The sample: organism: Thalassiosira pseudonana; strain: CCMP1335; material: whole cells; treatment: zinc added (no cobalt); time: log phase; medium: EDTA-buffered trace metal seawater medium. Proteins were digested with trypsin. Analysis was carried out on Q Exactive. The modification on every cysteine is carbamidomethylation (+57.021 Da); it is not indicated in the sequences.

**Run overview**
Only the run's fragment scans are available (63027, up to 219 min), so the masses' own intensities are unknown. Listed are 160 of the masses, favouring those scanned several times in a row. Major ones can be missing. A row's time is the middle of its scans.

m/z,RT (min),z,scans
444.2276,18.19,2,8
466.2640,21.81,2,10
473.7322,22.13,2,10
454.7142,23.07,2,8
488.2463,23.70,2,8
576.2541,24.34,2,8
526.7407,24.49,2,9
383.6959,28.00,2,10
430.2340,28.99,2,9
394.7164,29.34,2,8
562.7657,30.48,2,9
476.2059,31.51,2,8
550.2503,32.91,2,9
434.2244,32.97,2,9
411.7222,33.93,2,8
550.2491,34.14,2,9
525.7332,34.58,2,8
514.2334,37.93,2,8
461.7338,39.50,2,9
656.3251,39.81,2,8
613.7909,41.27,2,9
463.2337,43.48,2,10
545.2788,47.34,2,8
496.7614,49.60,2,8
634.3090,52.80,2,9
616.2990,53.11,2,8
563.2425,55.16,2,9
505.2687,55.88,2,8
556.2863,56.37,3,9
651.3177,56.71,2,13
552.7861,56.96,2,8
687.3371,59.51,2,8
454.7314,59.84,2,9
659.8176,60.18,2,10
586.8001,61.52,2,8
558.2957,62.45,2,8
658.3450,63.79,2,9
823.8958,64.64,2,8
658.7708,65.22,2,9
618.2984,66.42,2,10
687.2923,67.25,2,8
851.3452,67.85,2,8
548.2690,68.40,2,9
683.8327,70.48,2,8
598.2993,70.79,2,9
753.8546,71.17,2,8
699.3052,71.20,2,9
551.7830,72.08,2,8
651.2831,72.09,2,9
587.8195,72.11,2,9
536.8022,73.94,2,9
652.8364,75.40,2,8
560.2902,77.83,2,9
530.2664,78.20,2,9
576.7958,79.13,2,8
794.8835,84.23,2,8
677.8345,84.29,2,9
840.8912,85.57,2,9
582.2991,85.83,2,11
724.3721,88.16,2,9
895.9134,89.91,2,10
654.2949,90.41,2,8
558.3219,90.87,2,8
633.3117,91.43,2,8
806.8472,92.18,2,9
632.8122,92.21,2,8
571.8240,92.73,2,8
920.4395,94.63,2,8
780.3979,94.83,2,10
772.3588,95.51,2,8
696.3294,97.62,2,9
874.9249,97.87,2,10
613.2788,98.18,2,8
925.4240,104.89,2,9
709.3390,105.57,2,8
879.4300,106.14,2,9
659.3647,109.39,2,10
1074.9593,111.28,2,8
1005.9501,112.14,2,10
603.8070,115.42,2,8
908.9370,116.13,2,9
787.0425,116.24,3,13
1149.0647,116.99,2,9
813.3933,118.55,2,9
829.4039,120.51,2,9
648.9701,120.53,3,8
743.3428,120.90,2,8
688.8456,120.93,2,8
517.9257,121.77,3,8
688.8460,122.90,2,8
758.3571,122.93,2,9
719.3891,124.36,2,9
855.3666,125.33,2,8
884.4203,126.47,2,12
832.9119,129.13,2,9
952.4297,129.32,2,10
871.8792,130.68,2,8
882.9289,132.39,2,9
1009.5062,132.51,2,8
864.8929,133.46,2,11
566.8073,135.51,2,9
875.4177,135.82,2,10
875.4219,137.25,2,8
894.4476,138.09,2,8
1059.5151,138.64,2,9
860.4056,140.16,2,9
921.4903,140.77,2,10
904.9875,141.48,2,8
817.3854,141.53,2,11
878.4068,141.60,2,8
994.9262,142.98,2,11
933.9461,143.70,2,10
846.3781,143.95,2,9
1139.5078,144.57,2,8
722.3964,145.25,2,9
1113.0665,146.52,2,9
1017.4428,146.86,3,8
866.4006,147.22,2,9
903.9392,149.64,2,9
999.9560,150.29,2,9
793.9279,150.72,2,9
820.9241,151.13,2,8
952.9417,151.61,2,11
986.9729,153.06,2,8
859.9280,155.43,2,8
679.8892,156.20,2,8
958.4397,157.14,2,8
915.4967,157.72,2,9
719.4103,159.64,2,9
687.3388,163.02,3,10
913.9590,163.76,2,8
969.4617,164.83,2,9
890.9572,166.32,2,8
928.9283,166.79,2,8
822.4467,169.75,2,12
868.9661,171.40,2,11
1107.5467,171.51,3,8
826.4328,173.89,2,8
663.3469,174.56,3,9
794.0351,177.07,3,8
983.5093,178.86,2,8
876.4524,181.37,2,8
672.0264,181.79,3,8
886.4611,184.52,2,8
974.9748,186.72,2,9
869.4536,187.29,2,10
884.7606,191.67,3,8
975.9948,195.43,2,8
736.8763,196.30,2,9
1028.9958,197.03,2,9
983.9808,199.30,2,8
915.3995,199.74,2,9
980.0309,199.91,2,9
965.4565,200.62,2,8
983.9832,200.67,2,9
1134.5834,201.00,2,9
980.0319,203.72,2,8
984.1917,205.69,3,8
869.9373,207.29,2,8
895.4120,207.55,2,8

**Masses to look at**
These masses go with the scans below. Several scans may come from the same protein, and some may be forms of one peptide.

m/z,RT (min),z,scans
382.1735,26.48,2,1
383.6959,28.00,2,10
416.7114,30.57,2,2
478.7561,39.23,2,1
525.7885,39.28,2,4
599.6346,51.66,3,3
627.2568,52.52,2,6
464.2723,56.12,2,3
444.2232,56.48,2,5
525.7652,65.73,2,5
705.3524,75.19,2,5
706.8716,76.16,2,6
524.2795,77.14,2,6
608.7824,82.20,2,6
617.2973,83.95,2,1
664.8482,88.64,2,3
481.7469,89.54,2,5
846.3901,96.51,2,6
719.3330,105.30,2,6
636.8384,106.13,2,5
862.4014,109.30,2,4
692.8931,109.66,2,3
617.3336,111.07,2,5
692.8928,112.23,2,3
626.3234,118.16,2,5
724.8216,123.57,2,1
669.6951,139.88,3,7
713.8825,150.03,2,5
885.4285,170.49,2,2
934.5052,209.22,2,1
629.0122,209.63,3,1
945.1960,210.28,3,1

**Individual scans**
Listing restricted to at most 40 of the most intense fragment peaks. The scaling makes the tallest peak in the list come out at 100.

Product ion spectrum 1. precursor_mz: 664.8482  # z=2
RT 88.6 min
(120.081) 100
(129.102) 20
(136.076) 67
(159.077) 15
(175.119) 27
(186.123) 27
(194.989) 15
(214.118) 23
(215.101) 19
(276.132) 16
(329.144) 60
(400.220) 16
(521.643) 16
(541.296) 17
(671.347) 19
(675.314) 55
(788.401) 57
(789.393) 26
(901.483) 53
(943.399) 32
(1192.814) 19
Suggested sequence: GGVDVILNGNSQR 99%
Fragment matches:
175.119  y1
675.314  y6
788.401  y7
901.483  y8
214.118  b3
329.144  b4
541.296  b6
186.123  a3
215.101  int VD

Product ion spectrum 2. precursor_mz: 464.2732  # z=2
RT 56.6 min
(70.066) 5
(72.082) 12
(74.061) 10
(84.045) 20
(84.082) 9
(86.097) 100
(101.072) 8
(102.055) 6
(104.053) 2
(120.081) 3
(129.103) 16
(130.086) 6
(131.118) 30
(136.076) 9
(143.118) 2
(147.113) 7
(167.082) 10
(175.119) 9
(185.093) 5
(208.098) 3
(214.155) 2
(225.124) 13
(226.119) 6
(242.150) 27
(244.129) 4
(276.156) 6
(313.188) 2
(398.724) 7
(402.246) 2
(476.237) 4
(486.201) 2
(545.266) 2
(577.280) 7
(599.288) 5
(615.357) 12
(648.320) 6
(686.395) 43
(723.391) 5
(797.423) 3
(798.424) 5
Suggested sequence: unassigned

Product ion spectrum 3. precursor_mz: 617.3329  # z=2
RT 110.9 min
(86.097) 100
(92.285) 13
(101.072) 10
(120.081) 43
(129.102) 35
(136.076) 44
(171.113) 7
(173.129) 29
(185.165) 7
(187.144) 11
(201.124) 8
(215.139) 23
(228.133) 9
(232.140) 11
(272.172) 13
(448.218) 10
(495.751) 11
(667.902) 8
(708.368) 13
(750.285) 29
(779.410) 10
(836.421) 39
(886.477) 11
Suggested sequence: LGVQGAFITDGR 99%
Fragment matches:
232.140  y2
448.218  y4
708.368  y6
779.410  y7
836.421  y8
171.113  b2
187.144  int IT-CO
215.139  int IT
228.133  int VQ
86.097  imm L/I
101.072  imm Q
120.081  imm F

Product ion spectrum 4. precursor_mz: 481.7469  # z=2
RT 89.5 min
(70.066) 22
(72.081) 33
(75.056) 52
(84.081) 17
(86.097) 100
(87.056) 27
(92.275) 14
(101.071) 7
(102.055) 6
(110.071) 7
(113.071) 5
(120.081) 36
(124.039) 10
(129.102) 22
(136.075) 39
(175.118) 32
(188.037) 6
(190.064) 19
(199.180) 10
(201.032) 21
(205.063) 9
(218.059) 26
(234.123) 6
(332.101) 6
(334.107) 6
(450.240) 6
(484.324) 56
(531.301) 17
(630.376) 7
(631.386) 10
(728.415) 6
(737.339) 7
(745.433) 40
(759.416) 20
Suggested sequence: GCNFPIVR 99%
Fragment matches:
175.118  y1
484.324  y4
631.386  y5
745.433  y6
218.059  b2
332.101  b3
190.064  a2
70.066  imm P
72.081  imm V
86.097  imm L/I
87.056  imm N
120.081  imm F

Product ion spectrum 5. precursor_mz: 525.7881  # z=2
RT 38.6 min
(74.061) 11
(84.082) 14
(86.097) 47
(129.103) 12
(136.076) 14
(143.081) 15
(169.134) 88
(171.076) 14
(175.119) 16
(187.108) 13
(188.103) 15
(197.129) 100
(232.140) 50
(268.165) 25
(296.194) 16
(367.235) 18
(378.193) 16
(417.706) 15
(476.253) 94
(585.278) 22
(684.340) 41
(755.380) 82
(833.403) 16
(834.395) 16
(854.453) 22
Suggested sequence: VPVAVTHDGR 99%
Fragment matches:
175.119  y1
232.140  y2
585.278  y5
684.340  y6
755.380  y7
378.193  y7^2
854.453  y8
476.253  y9^2
197.129  b2
296.194  b3
367.235  b4
169.134  a2
268.165  int PVA
74.061  imm T

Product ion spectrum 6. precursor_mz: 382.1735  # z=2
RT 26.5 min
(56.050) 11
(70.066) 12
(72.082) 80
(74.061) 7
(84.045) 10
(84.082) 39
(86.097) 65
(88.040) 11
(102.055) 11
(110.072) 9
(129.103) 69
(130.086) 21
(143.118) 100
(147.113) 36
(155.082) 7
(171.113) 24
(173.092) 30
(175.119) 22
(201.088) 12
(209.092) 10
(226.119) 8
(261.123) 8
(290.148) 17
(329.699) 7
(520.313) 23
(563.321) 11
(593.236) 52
Suggested sequence: no peptide assigned

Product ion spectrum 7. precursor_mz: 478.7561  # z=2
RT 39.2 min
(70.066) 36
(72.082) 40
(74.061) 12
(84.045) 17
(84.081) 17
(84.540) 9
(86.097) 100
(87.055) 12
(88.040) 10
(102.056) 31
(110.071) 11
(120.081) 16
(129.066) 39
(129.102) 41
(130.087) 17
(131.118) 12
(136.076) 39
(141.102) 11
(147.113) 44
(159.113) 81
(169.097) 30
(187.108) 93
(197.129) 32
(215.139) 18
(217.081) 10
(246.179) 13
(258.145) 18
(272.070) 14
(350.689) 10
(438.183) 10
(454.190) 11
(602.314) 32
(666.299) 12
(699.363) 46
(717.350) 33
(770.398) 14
Suggested sequence: SVAPPGSDVK 99%
Fragment matches:
147.113  y1
246.179  y2
602.314  y6
699.363  y7
770.398  y8
187.108  b2
258.145  b3
129.102  y1-H2O
130.087  y1-NH3
169.097  b2-H2O
159.113  a2
454.190  int PPGSD
70.066  imm P
72.082  imm V
84.081  imm K-NH3
88.040  imm D

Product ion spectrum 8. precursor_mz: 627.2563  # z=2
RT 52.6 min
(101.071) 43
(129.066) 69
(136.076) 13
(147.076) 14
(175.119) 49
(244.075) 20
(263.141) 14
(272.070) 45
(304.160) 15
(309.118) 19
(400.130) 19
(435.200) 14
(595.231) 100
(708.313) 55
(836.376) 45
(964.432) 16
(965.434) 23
Suggested sequence: ECQQICMER 99%
Fragment matches:
175.119  y1
304.160  y2
435.200  y3
595.231  y4
708.313  y5
836.376  y6
964.432  y7
272.070  b2-H2O
400.130  b3-H2O
101.071  imm Q

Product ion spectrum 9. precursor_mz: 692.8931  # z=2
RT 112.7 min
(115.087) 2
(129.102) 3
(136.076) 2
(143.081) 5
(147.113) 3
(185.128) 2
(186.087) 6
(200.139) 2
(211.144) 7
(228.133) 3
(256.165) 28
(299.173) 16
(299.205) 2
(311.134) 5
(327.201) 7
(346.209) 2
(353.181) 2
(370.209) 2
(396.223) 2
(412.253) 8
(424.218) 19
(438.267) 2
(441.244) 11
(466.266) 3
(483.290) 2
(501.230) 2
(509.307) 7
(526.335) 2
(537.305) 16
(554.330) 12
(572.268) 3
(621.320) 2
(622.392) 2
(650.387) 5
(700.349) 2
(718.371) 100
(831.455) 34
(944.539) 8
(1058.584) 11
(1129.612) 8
Suggested sequence: AAIANLIPSSTGAAK 99%
Fragment matches:
147.113  y1
346.209  y4
621.320  y7
718.371  y8
831.455  y9
944.539  y10
1058.584  y11
1129.612  y12
143.081  b2
256.165  b3
327.201  b4
441.244  b5
554.330  b6
129.102  y1-H2O
200.139  y2-H2O
424.218  b5-NH3
537.305  b6-NH3
650.387  b7-NH3
115.087  a2
299.205  a4
526.335  a6
185.128  int AI
186.087  int AN
211.144  int IP
228.133  int NL
299.173  int IAN
370.209  int AIAN
412.253  int IANL
438.267  int NLIP
501.230  int PSSTGA

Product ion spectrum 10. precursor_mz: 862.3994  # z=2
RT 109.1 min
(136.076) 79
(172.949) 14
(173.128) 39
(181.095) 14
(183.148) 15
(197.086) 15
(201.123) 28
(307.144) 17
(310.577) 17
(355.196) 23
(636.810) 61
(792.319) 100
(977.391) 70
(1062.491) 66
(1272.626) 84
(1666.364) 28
Suggested sequence: SIATFNINAPSDADCK 90%
Fragment matches:
307.144  y2
792.319  y7
977.391  y9
201.123  b2
355.196  b4-H2O
173.128  a2

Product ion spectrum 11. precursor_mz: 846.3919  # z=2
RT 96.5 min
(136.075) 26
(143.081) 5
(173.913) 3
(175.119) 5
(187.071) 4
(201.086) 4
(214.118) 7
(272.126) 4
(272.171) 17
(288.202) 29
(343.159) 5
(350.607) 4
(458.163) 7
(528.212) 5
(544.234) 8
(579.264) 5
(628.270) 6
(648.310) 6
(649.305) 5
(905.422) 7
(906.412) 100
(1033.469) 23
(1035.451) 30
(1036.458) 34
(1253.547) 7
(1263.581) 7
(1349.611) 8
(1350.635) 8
Suggested sequence: AAAESNLEPTECFPR 99%
Fragment matches:
175.119  y1
272.171  y2
579.264  y4
906.412  y7
1035.451  y8
1349.611  y11
143.081  b2
214.118  b3
343.159  b4
544.234  b6
201.086  int AE
272.126  int AAE
1036.458  y8 isotope

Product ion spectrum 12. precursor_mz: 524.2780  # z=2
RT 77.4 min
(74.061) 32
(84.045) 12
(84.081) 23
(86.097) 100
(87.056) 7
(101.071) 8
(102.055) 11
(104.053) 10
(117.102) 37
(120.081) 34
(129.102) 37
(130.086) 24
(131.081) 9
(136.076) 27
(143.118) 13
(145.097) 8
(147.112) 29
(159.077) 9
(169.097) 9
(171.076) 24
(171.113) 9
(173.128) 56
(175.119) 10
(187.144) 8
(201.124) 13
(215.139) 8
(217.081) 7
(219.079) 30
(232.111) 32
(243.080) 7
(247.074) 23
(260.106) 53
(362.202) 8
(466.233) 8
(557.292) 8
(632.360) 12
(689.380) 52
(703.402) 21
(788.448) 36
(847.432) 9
Suggested sequence: VCVVDLSQK 95%
Fragment matches:
147.112  y1
362.202  y3
689.380  y6
788.448  y7
260.106  b2
129.102  y1-H2O
130.086  y1-NH3
466.233  y8-NH3^2
232.111  a2
84.045  imm Q-NH3
84.081  imm K-NH3
86.097  imm L/I
101.071  imm Q

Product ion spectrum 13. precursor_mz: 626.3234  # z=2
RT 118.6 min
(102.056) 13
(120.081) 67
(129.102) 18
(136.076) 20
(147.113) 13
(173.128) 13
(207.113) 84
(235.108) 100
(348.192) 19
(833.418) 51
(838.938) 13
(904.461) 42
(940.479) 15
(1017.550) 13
Suggested sequence: SFLAGCEIAGVK 90%
Fragment matches:
147.113  y1
833.418  y8
904.461  y9
235.108  b2
348.192  b3
129.102  y1-H2O
207.113  a2
102.056  imm E
120.081  imm F

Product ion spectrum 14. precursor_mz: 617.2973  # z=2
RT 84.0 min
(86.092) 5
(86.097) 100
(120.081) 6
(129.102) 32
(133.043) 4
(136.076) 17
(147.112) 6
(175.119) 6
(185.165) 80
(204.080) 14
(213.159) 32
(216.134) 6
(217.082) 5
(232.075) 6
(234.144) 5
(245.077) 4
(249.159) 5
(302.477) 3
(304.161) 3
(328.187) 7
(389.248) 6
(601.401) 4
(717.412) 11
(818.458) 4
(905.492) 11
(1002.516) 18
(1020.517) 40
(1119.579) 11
Suggested sequence: CAGNDDVITLR 90%
Fragment matches:
175.119  y1
389.248  y3
601.401  y5
1002.516  y9
232.075  b2
133.043  a1
204.080  a2
86.097  imm L/I
Further peaks fit a co-eluting peptide: IVDSTGALEISK (2+), giving y1 147.112, b2 213.159, y2 234.144, b3 328.187, y7 717.412, y8 818.458, y9 905.492, y10 1020.517, y11 1119.579

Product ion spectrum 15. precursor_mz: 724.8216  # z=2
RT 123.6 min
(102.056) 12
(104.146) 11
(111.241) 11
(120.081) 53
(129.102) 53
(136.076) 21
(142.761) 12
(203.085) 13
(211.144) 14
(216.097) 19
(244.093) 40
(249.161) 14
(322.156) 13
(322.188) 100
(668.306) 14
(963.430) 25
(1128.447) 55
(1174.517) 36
Suggested sequence: NELESYIYDM[Oxidation]R 90%
Fragment matches:
322.156  y2
963.430  y7
244.093  b2
216.097  a2
102.056  imm E
136.076  imm Y

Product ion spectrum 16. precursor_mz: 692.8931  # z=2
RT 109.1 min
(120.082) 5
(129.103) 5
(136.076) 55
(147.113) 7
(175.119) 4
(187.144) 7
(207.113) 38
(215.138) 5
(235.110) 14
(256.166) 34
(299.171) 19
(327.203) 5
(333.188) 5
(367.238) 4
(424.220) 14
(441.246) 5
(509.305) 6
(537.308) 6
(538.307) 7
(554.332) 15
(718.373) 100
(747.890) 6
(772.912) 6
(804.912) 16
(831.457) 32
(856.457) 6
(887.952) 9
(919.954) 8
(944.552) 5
The same precursor as scan 9, but 4 min earlier. Recurring here: that scan's b3, b4, b5, b6, y1, y8 and y9.
Suggested sequence: AAIANLIPSSTGAAK 90%
Fragment matches:
147.113  y1
718.373  y8
831.457  y9
256.166  b3
327.203  b4
441.246  b5
554.332  b6
129.103  y1-H2O
424.220  b5-NH3
537.308  b6-NH3
299.171  int IAN

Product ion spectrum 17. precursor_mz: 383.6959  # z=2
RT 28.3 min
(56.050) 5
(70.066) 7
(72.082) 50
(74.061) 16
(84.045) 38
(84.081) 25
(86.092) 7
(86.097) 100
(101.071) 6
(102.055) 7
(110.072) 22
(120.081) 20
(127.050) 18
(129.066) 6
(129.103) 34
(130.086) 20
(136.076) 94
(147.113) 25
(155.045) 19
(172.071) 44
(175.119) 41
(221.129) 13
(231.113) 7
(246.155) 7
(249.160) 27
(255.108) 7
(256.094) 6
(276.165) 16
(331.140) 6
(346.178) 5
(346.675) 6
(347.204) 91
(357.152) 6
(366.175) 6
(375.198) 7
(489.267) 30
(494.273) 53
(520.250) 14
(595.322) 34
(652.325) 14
Suggested sequence: GNTFATR 99%
Fragment matches:
175.119  y1
276.165  y2
347.204  y3
494.273  y4
595.322  y5
172.071  b2
346.178  y6-H2O^2
346.675  y6-NH3^2
155.045  b2-NH3
255.108  b3-H2O
256.094  b3-NH3
74.061  imm T
120.081  imm F

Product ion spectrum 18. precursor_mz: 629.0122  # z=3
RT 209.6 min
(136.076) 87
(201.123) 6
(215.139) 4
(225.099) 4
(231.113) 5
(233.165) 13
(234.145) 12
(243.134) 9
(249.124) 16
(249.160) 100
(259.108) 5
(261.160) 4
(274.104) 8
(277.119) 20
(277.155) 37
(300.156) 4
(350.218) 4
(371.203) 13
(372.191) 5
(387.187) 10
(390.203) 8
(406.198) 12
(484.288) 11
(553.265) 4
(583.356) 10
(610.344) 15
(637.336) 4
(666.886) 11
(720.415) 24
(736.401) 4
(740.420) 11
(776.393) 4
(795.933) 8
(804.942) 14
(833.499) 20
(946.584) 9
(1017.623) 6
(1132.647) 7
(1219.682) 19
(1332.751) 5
Suggested sequence: YLEFISDAIIHVLHSK 99%
Fragment matches:
234.145  y2
371.203  y3
484.288  y4
583.356  y5
720.415  y6
833.499  y7
946.584  y8
1017.623  y9
1132.647  y10
1219.682  y11
610.344  y11^2
666.886  y12^2
740.420  y13^2
804.942  y14^2
277.155  b2
406.198  b3
553.265  b4
795.933  y14-H2O^2
249.160  a2
201.123  int IS
215.139  int LE-CO
225.099  int HS
233.165  int FI-CO
243.134  int LE
249.124  int EF-CO
259.108  int EF-H2O
261.160  int FI
274.104  int SDA
277.119  int EF
300.156  int DAI
350.218  int IHV
372.191  int LEF-H2O
387.187  int ISDA
390.203  int LEF
136.076  imm Y

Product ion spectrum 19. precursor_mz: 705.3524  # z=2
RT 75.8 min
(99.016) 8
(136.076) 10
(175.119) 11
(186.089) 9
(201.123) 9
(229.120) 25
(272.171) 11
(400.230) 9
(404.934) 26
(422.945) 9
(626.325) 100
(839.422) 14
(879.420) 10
Suggested sequence: IDVDQNVPEGAPR 99%
Fragment matches:
175.119  y1
272.171  y2
400.230  y4
626.325  y6
229.120  b2
201.123  a2

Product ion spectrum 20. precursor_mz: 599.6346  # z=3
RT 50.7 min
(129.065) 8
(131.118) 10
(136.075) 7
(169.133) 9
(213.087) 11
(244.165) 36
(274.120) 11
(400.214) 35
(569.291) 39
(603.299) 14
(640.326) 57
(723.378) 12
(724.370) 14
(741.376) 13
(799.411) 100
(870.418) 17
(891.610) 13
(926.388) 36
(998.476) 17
Suggested sequence: K[Methyl]EEPAATEQPVTEEPK 20%; else KE[Methyl]EPAATEQPVTEEPK 10%; else KEE[Methyl]PAATEQPVTEEPK 10%
Same sequence; the site is what is uncertain.
Fragment matches (best match):
244.165  y2
603.299  y5
799.411  y7
400.214  y7^2
569.291  b5
640.326  b6
741.376  b7
870.418  b8
998.476  b9

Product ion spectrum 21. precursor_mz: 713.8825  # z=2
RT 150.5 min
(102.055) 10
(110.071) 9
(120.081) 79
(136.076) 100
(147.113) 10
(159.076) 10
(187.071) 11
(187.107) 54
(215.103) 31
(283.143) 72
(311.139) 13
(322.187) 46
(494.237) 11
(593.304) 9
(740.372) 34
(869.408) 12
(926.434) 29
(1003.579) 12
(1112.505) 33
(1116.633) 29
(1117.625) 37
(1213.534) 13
Suggested sequence: none found
Part of the spectrum fits: DVTGEGEFVGDFR (2+), giving b2 215.103, y2 322.187, y4 494.237, y5 593.304, y6 740.372, y8 926.434, y10 1112.505

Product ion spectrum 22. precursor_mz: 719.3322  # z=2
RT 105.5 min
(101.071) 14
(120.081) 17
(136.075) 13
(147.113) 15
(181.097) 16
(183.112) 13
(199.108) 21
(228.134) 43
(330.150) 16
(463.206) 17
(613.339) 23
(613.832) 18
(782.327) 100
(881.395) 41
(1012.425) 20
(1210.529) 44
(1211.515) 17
Suggested sequence: LNPTMVGFDQCR 90%
Fragment matches:
463.206  y3
782.327  y6
881.395  y7
1012.425  y8
1210.529  y10
228.134  b2
181.097  int PT-H2O
199.108  int PT
330.150  int PTM
101.071  imm Q
120.081  imm F

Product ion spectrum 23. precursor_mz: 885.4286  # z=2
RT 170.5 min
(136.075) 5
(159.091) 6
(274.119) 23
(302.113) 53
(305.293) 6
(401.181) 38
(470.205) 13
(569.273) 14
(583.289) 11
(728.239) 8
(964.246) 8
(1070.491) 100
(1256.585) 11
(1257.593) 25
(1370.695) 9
Suggested sequence: DWVISVPGYYTDAQR 90%
Fragment matches:
1070.491  y9
1256.585  y11
302.113  b2
401.181  b3
583.289  b5-H2O
274.119  a2
136.075  imm Y
159.091  imm W

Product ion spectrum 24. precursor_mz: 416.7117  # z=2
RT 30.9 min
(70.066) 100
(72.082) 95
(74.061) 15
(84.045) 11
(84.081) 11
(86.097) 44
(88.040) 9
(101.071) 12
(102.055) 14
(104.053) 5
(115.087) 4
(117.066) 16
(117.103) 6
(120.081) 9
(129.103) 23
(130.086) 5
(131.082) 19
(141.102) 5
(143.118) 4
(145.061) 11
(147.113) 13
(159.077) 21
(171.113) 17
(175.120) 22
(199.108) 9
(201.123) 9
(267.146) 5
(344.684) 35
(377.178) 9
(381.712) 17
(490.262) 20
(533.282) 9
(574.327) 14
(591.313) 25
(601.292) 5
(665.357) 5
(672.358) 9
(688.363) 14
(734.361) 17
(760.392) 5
Suggested sequence: GSPTLSDR 98%
Fragment matches:
175.120  y1
377.178  y3
490.262  y4
591.313  y5
688.363  y6
344.684  y6^2
145.061  b2
117.066  a2
171.113  int PT-CO
199.108  int PT
201.123  int LS
70.066  imm P
74.061  imm T
86.097  imm L/I
88.040  imm D

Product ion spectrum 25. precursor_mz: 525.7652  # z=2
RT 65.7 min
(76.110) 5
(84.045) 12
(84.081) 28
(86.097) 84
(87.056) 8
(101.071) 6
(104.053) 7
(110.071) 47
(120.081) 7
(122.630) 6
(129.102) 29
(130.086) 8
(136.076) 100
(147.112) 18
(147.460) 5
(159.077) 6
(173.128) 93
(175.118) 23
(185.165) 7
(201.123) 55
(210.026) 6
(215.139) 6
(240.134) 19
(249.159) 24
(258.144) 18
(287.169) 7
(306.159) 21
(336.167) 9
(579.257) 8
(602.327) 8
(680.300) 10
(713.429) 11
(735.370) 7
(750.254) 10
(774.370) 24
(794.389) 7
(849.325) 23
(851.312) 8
Suggested sequence: GTVITSADMR 99%
Fragment matches:
175.118  y1
306.159  y2
579.257  y5
680.300  y6
159.077  b2
258.144  b3
240.134  b3-H2O
86.097  imm L/I
104.053  imm M

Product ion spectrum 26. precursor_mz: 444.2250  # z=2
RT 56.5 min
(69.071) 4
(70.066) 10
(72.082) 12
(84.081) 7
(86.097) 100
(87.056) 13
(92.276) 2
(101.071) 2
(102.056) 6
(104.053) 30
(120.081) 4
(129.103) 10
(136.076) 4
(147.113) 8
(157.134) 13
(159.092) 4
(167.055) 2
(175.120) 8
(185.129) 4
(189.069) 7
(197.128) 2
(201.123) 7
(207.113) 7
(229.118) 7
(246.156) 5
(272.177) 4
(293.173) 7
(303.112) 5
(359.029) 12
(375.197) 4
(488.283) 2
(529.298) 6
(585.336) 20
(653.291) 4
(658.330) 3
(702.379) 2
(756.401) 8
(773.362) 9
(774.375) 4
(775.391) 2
Suggested sequence: MGNPIEAR 99%
Fragment matches:
175.120  y1
246.156  y2
375.197  y3
488.283  y4
585.336  y5
293.173  y5^2
756.401  y7
189.069  b2
303.112  b3
70.066  imm P
86.097  imm L/I
87.056  imm N
102.056  imm E
104.053  imm M

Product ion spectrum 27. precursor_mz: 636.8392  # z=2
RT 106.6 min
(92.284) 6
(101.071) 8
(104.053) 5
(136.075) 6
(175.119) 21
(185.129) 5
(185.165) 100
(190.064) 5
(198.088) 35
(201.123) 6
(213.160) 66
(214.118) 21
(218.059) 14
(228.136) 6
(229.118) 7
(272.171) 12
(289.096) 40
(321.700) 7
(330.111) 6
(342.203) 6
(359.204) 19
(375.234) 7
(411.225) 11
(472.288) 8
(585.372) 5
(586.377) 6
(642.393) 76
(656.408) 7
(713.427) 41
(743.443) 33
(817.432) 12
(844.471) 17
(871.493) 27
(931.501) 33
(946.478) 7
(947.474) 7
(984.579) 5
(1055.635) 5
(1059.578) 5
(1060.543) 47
Suggested sequence: GCALQSAILSPR 99%
Fragment matches:
175.119  y1
272.171  y2
359.204  y3
472.288  y4
585.372  y5
656.408  y6
743.443  y7
871.493  y8
984.579  y9
218.059  b2
289.096  b3
190.064  a2
101.071  imm Q
Further peaks fit a co-eluting peptide: LVESMAPGIISR (2+), giving b2 213.160, b3 342.203, y3 375.234, y6 642.393, y7 713.427, y8 844.471, y9 931.501, y10 1060.543

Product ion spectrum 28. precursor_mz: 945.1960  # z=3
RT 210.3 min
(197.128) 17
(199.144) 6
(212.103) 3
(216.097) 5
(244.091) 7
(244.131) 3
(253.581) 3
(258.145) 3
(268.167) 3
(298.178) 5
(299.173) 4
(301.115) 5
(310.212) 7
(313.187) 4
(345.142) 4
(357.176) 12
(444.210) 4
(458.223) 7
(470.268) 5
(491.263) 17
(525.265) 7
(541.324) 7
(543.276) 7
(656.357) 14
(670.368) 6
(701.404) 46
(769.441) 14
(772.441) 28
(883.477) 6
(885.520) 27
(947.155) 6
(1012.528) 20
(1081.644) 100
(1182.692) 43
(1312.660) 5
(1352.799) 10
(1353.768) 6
Suggested sequence: VVNTELINELLDQGITPVIAPIGMGVK 99%
Fragment matches:
491.263  y5
701.404  y7
772.441  y8
885.520  y9
1081.644  y11
541.324  y11^2
1182.692  y12
1352.799  y14
199.144  b2
313.187  b3
543.276  b5
656.357  b6
769.441  b7
883.477  b8
1012.528  b9
525.265  b5-H2O
197.128  int PV
216.097  int NT
244.091  int NE
268.167  int PIG
298.178  int TPV
299.173  int QGI
301.115  int DQG
310.212  int PVI
345.142  int NTE
357.176  int INE
444.210  int VNTE
458.223  int NTEL

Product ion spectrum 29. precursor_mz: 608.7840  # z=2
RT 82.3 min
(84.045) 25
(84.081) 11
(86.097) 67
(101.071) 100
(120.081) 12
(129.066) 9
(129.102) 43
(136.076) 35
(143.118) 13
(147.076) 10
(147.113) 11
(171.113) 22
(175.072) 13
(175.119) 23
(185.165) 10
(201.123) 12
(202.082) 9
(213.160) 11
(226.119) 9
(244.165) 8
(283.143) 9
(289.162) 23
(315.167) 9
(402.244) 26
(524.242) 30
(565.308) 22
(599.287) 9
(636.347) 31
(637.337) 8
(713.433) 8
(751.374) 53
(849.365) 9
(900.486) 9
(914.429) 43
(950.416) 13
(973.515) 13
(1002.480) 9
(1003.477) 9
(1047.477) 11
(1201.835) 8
Suggested sequence: SSQYDAYLGGR 99%
Fragment matches:
175.119  y1
289.162  y3
402.244  y4
565.308  y5
636.347  y6
751.374  y7
914.429  y8
175.072  b2
147.076  a2
143.118  int LG-CO
171.113  int LG
84.045  imm Q-NH3
86.097  imm L/I
101.071  imm Q
136.076  imm Y

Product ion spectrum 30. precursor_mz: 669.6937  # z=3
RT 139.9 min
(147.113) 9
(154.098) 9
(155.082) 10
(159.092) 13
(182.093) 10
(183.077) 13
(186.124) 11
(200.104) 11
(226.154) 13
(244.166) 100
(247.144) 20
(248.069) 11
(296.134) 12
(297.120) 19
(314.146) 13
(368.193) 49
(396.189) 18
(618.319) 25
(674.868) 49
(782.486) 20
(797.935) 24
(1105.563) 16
Suggested sequence: QANVFVIGSGDHPQVTLPK 90%
Fragment matches:
147.113  y1
244.166  y2
782.486  y7
618.319  y12^2
674.868  y13^2
797.935  y15^2
200.104  b2
314.146  b3
226.154  y2-H2O
182.093  b2-H2O
183.077  b2-NH3
296.134  b3-H2O
297.120  b3-NH3
396.189  b4-NH3
247.144  int VF

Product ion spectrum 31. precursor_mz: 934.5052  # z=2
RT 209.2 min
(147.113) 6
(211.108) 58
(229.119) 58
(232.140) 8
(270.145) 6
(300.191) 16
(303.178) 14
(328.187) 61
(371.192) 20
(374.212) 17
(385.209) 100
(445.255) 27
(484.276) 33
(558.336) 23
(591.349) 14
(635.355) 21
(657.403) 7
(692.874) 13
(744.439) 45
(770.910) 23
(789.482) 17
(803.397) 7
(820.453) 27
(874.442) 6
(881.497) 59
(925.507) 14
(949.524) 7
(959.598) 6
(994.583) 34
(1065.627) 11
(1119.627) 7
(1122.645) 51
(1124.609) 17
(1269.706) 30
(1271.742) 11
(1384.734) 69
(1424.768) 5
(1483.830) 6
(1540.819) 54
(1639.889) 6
Suggested sequence: [Acetyl]-SVVGVDFGALHSVIAAAGR 99%
Fragment matches:
232.140  y2
303.178  y3
374.212  y4
445.255  y5
558.336  y6
657.403  y7
744.439  y8
881.497  y9
994.583  y10
1065.627  y11
1122.645  y12
1269.706  y13
635.355  y13^2
1384.734  y14
692.874  y14^2
1483.830  y15
1540.819  y16
770.910  y16^2
1639.889  y17
820.453  y17^2
229.119  b2
328.187  b3
385.209  b4
484.276  b5
803.397  b8
874.442  b9
211.108  b2-H2O
300.191  a3
925.507  precursor-H2O^2
371.192  int VGVD

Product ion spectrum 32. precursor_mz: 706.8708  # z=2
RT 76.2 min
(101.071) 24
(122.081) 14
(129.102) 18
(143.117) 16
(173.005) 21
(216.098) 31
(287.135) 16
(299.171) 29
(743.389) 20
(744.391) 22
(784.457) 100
Suggested sequence: SQAENVPAIEVQK 90%
Fragment matches:
784.457  y7
216.098  b2
287.135  b3
129.102  y1-H2O
101.071  imm Q

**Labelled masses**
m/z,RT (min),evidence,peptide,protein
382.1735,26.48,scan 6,not assigned,-
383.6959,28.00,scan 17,GNTFATR,RS4
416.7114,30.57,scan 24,GSPTLSDR,Uncharacterized protein (B8BZQ3)
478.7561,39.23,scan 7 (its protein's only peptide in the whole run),SVAPPGSDVK,Acetyl-coenzyme A synthetase (B8BZT4) (rests on one peptide)
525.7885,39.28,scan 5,VPVAVTHDGR,RS4
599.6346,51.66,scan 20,K[Methyl]EEPAATEQPVTEEPK (only a guess),"Heat shock protein belonging to the HSP70 family (B8BQL0), if the peptide is right"
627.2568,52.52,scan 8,ECQQICMER,RS4
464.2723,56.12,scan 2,not assigned,-
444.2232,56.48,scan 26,MGNPIEAR,Heat shock protein belonging to the HSP70 family (B8BQL0)
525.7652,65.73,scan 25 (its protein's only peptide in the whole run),GTVITSADMR,Plastid lipid-associated protein/fibrillin conserved domain-containing protein (B8BQA8) (rests on one peptide)
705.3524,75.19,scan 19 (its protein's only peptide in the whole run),IDVDQNVPEGAPR,WW domain-containing protein (B8C257) (rests on one peptide)
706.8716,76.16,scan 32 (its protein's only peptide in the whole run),SQAENVPAIEVQK,Uncharacterized protein (B8C5I7) (rests on one peptide)
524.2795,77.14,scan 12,VCVVDLSQK,UGDH1
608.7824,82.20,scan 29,SSQYDAYLGGR,Heat shock protein belonging to the HSP70 family (B8BQL0)
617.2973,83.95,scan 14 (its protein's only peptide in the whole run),CAGNDDVITLR,pcna (rests on one peptide)
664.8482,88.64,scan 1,GGVDVILNGNSQR,Heat shock protein belonging to the HSP70 family (B8BQL0)
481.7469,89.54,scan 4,GCNFPIVR,Heat shock protein belonging to the HSP70 family (B8BQL0)
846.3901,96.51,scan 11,AAAESNLEPTECFPR,Heat shock protein belonging to the HSP70 family (B8BQL0)
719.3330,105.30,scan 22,LNPTMVGFDQCR,Heat shock protein belonging to the HSP70 family (B8BQL0)
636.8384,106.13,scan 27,GCALQSAILSPR,Heat shock protein belonging to the HSP70 family (B8BQL0)
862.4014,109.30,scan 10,SIATFNINAPSDADCK,Heat shock protein belonging to the HSP70 family (B8BQL0)
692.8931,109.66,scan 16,AAIANLIPSSTGAAK,GAPD4
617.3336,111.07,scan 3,LGVQGAFITDGR,acetylglutamate kinase (B8BW88)
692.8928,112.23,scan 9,AAIANLIPSSTGAAK,GAPD4
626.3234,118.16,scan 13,SFLAGCEIAGVK,Heat shock protein belonging to the HSP70 family (B8BQL0)
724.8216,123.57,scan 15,NELESYIYDM[Oxidation]R,Heat shock protein belonging to the HSP70 family (B8BQL0)
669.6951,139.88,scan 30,QANVFVIGSGDHPQVTLPK,RS4
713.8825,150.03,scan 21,not assigned,-
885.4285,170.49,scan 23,DWVISVPGYYTDAQR,Heat shock protein belonging to the HSP70 family (B8BQL0)
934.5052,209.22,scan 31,[Acetyl]-SVVGVDFGALHSVIAAAGR,Heat shock protein belonging to the HSP70 family (B8BQL0)
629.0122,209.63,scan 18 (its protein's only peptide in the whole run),YLEFISDAIIHVLHSK,"MB of Equus caballus, a contaminant (rests on one peptide)"
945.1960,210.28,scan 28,VVNTELINELLDQGITPVIAPIGMGVK,acetylglutamate kinase (B8BW88)

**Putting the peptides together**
- Scans 1, 4, 10, 11, 13, 15, 22, 23, 26, 27, 29 and 31: 12 peptides of Heat shock protein belonging to the HSP70 family (HSP70_1, B8BQL0, Thalassiosira pseudonana). These scans cover residues 2-45, 137-166, 168-179, 239-249, 402-413, 462-469, 501-516, 611-621 and 675-682 of its 821 residues. Scan 20 may belong here too.
- Scans 3 and 28: 2 peptides of acetylglutamate kinase (THAPSDRAFT_21978, B8BW88, Thalassiosira pseudonana). These scans cover residues 194-220 and 300-311 of its 339 residues.
- Scans 5, 8, 17 and 30: 4 peptides of 40S ribosomal protein S4 (RS4, B8BVV7, Thalassiosira pseudonana). These scans cover residues 60-68, 136-145 and 215-240 of its 261 residues.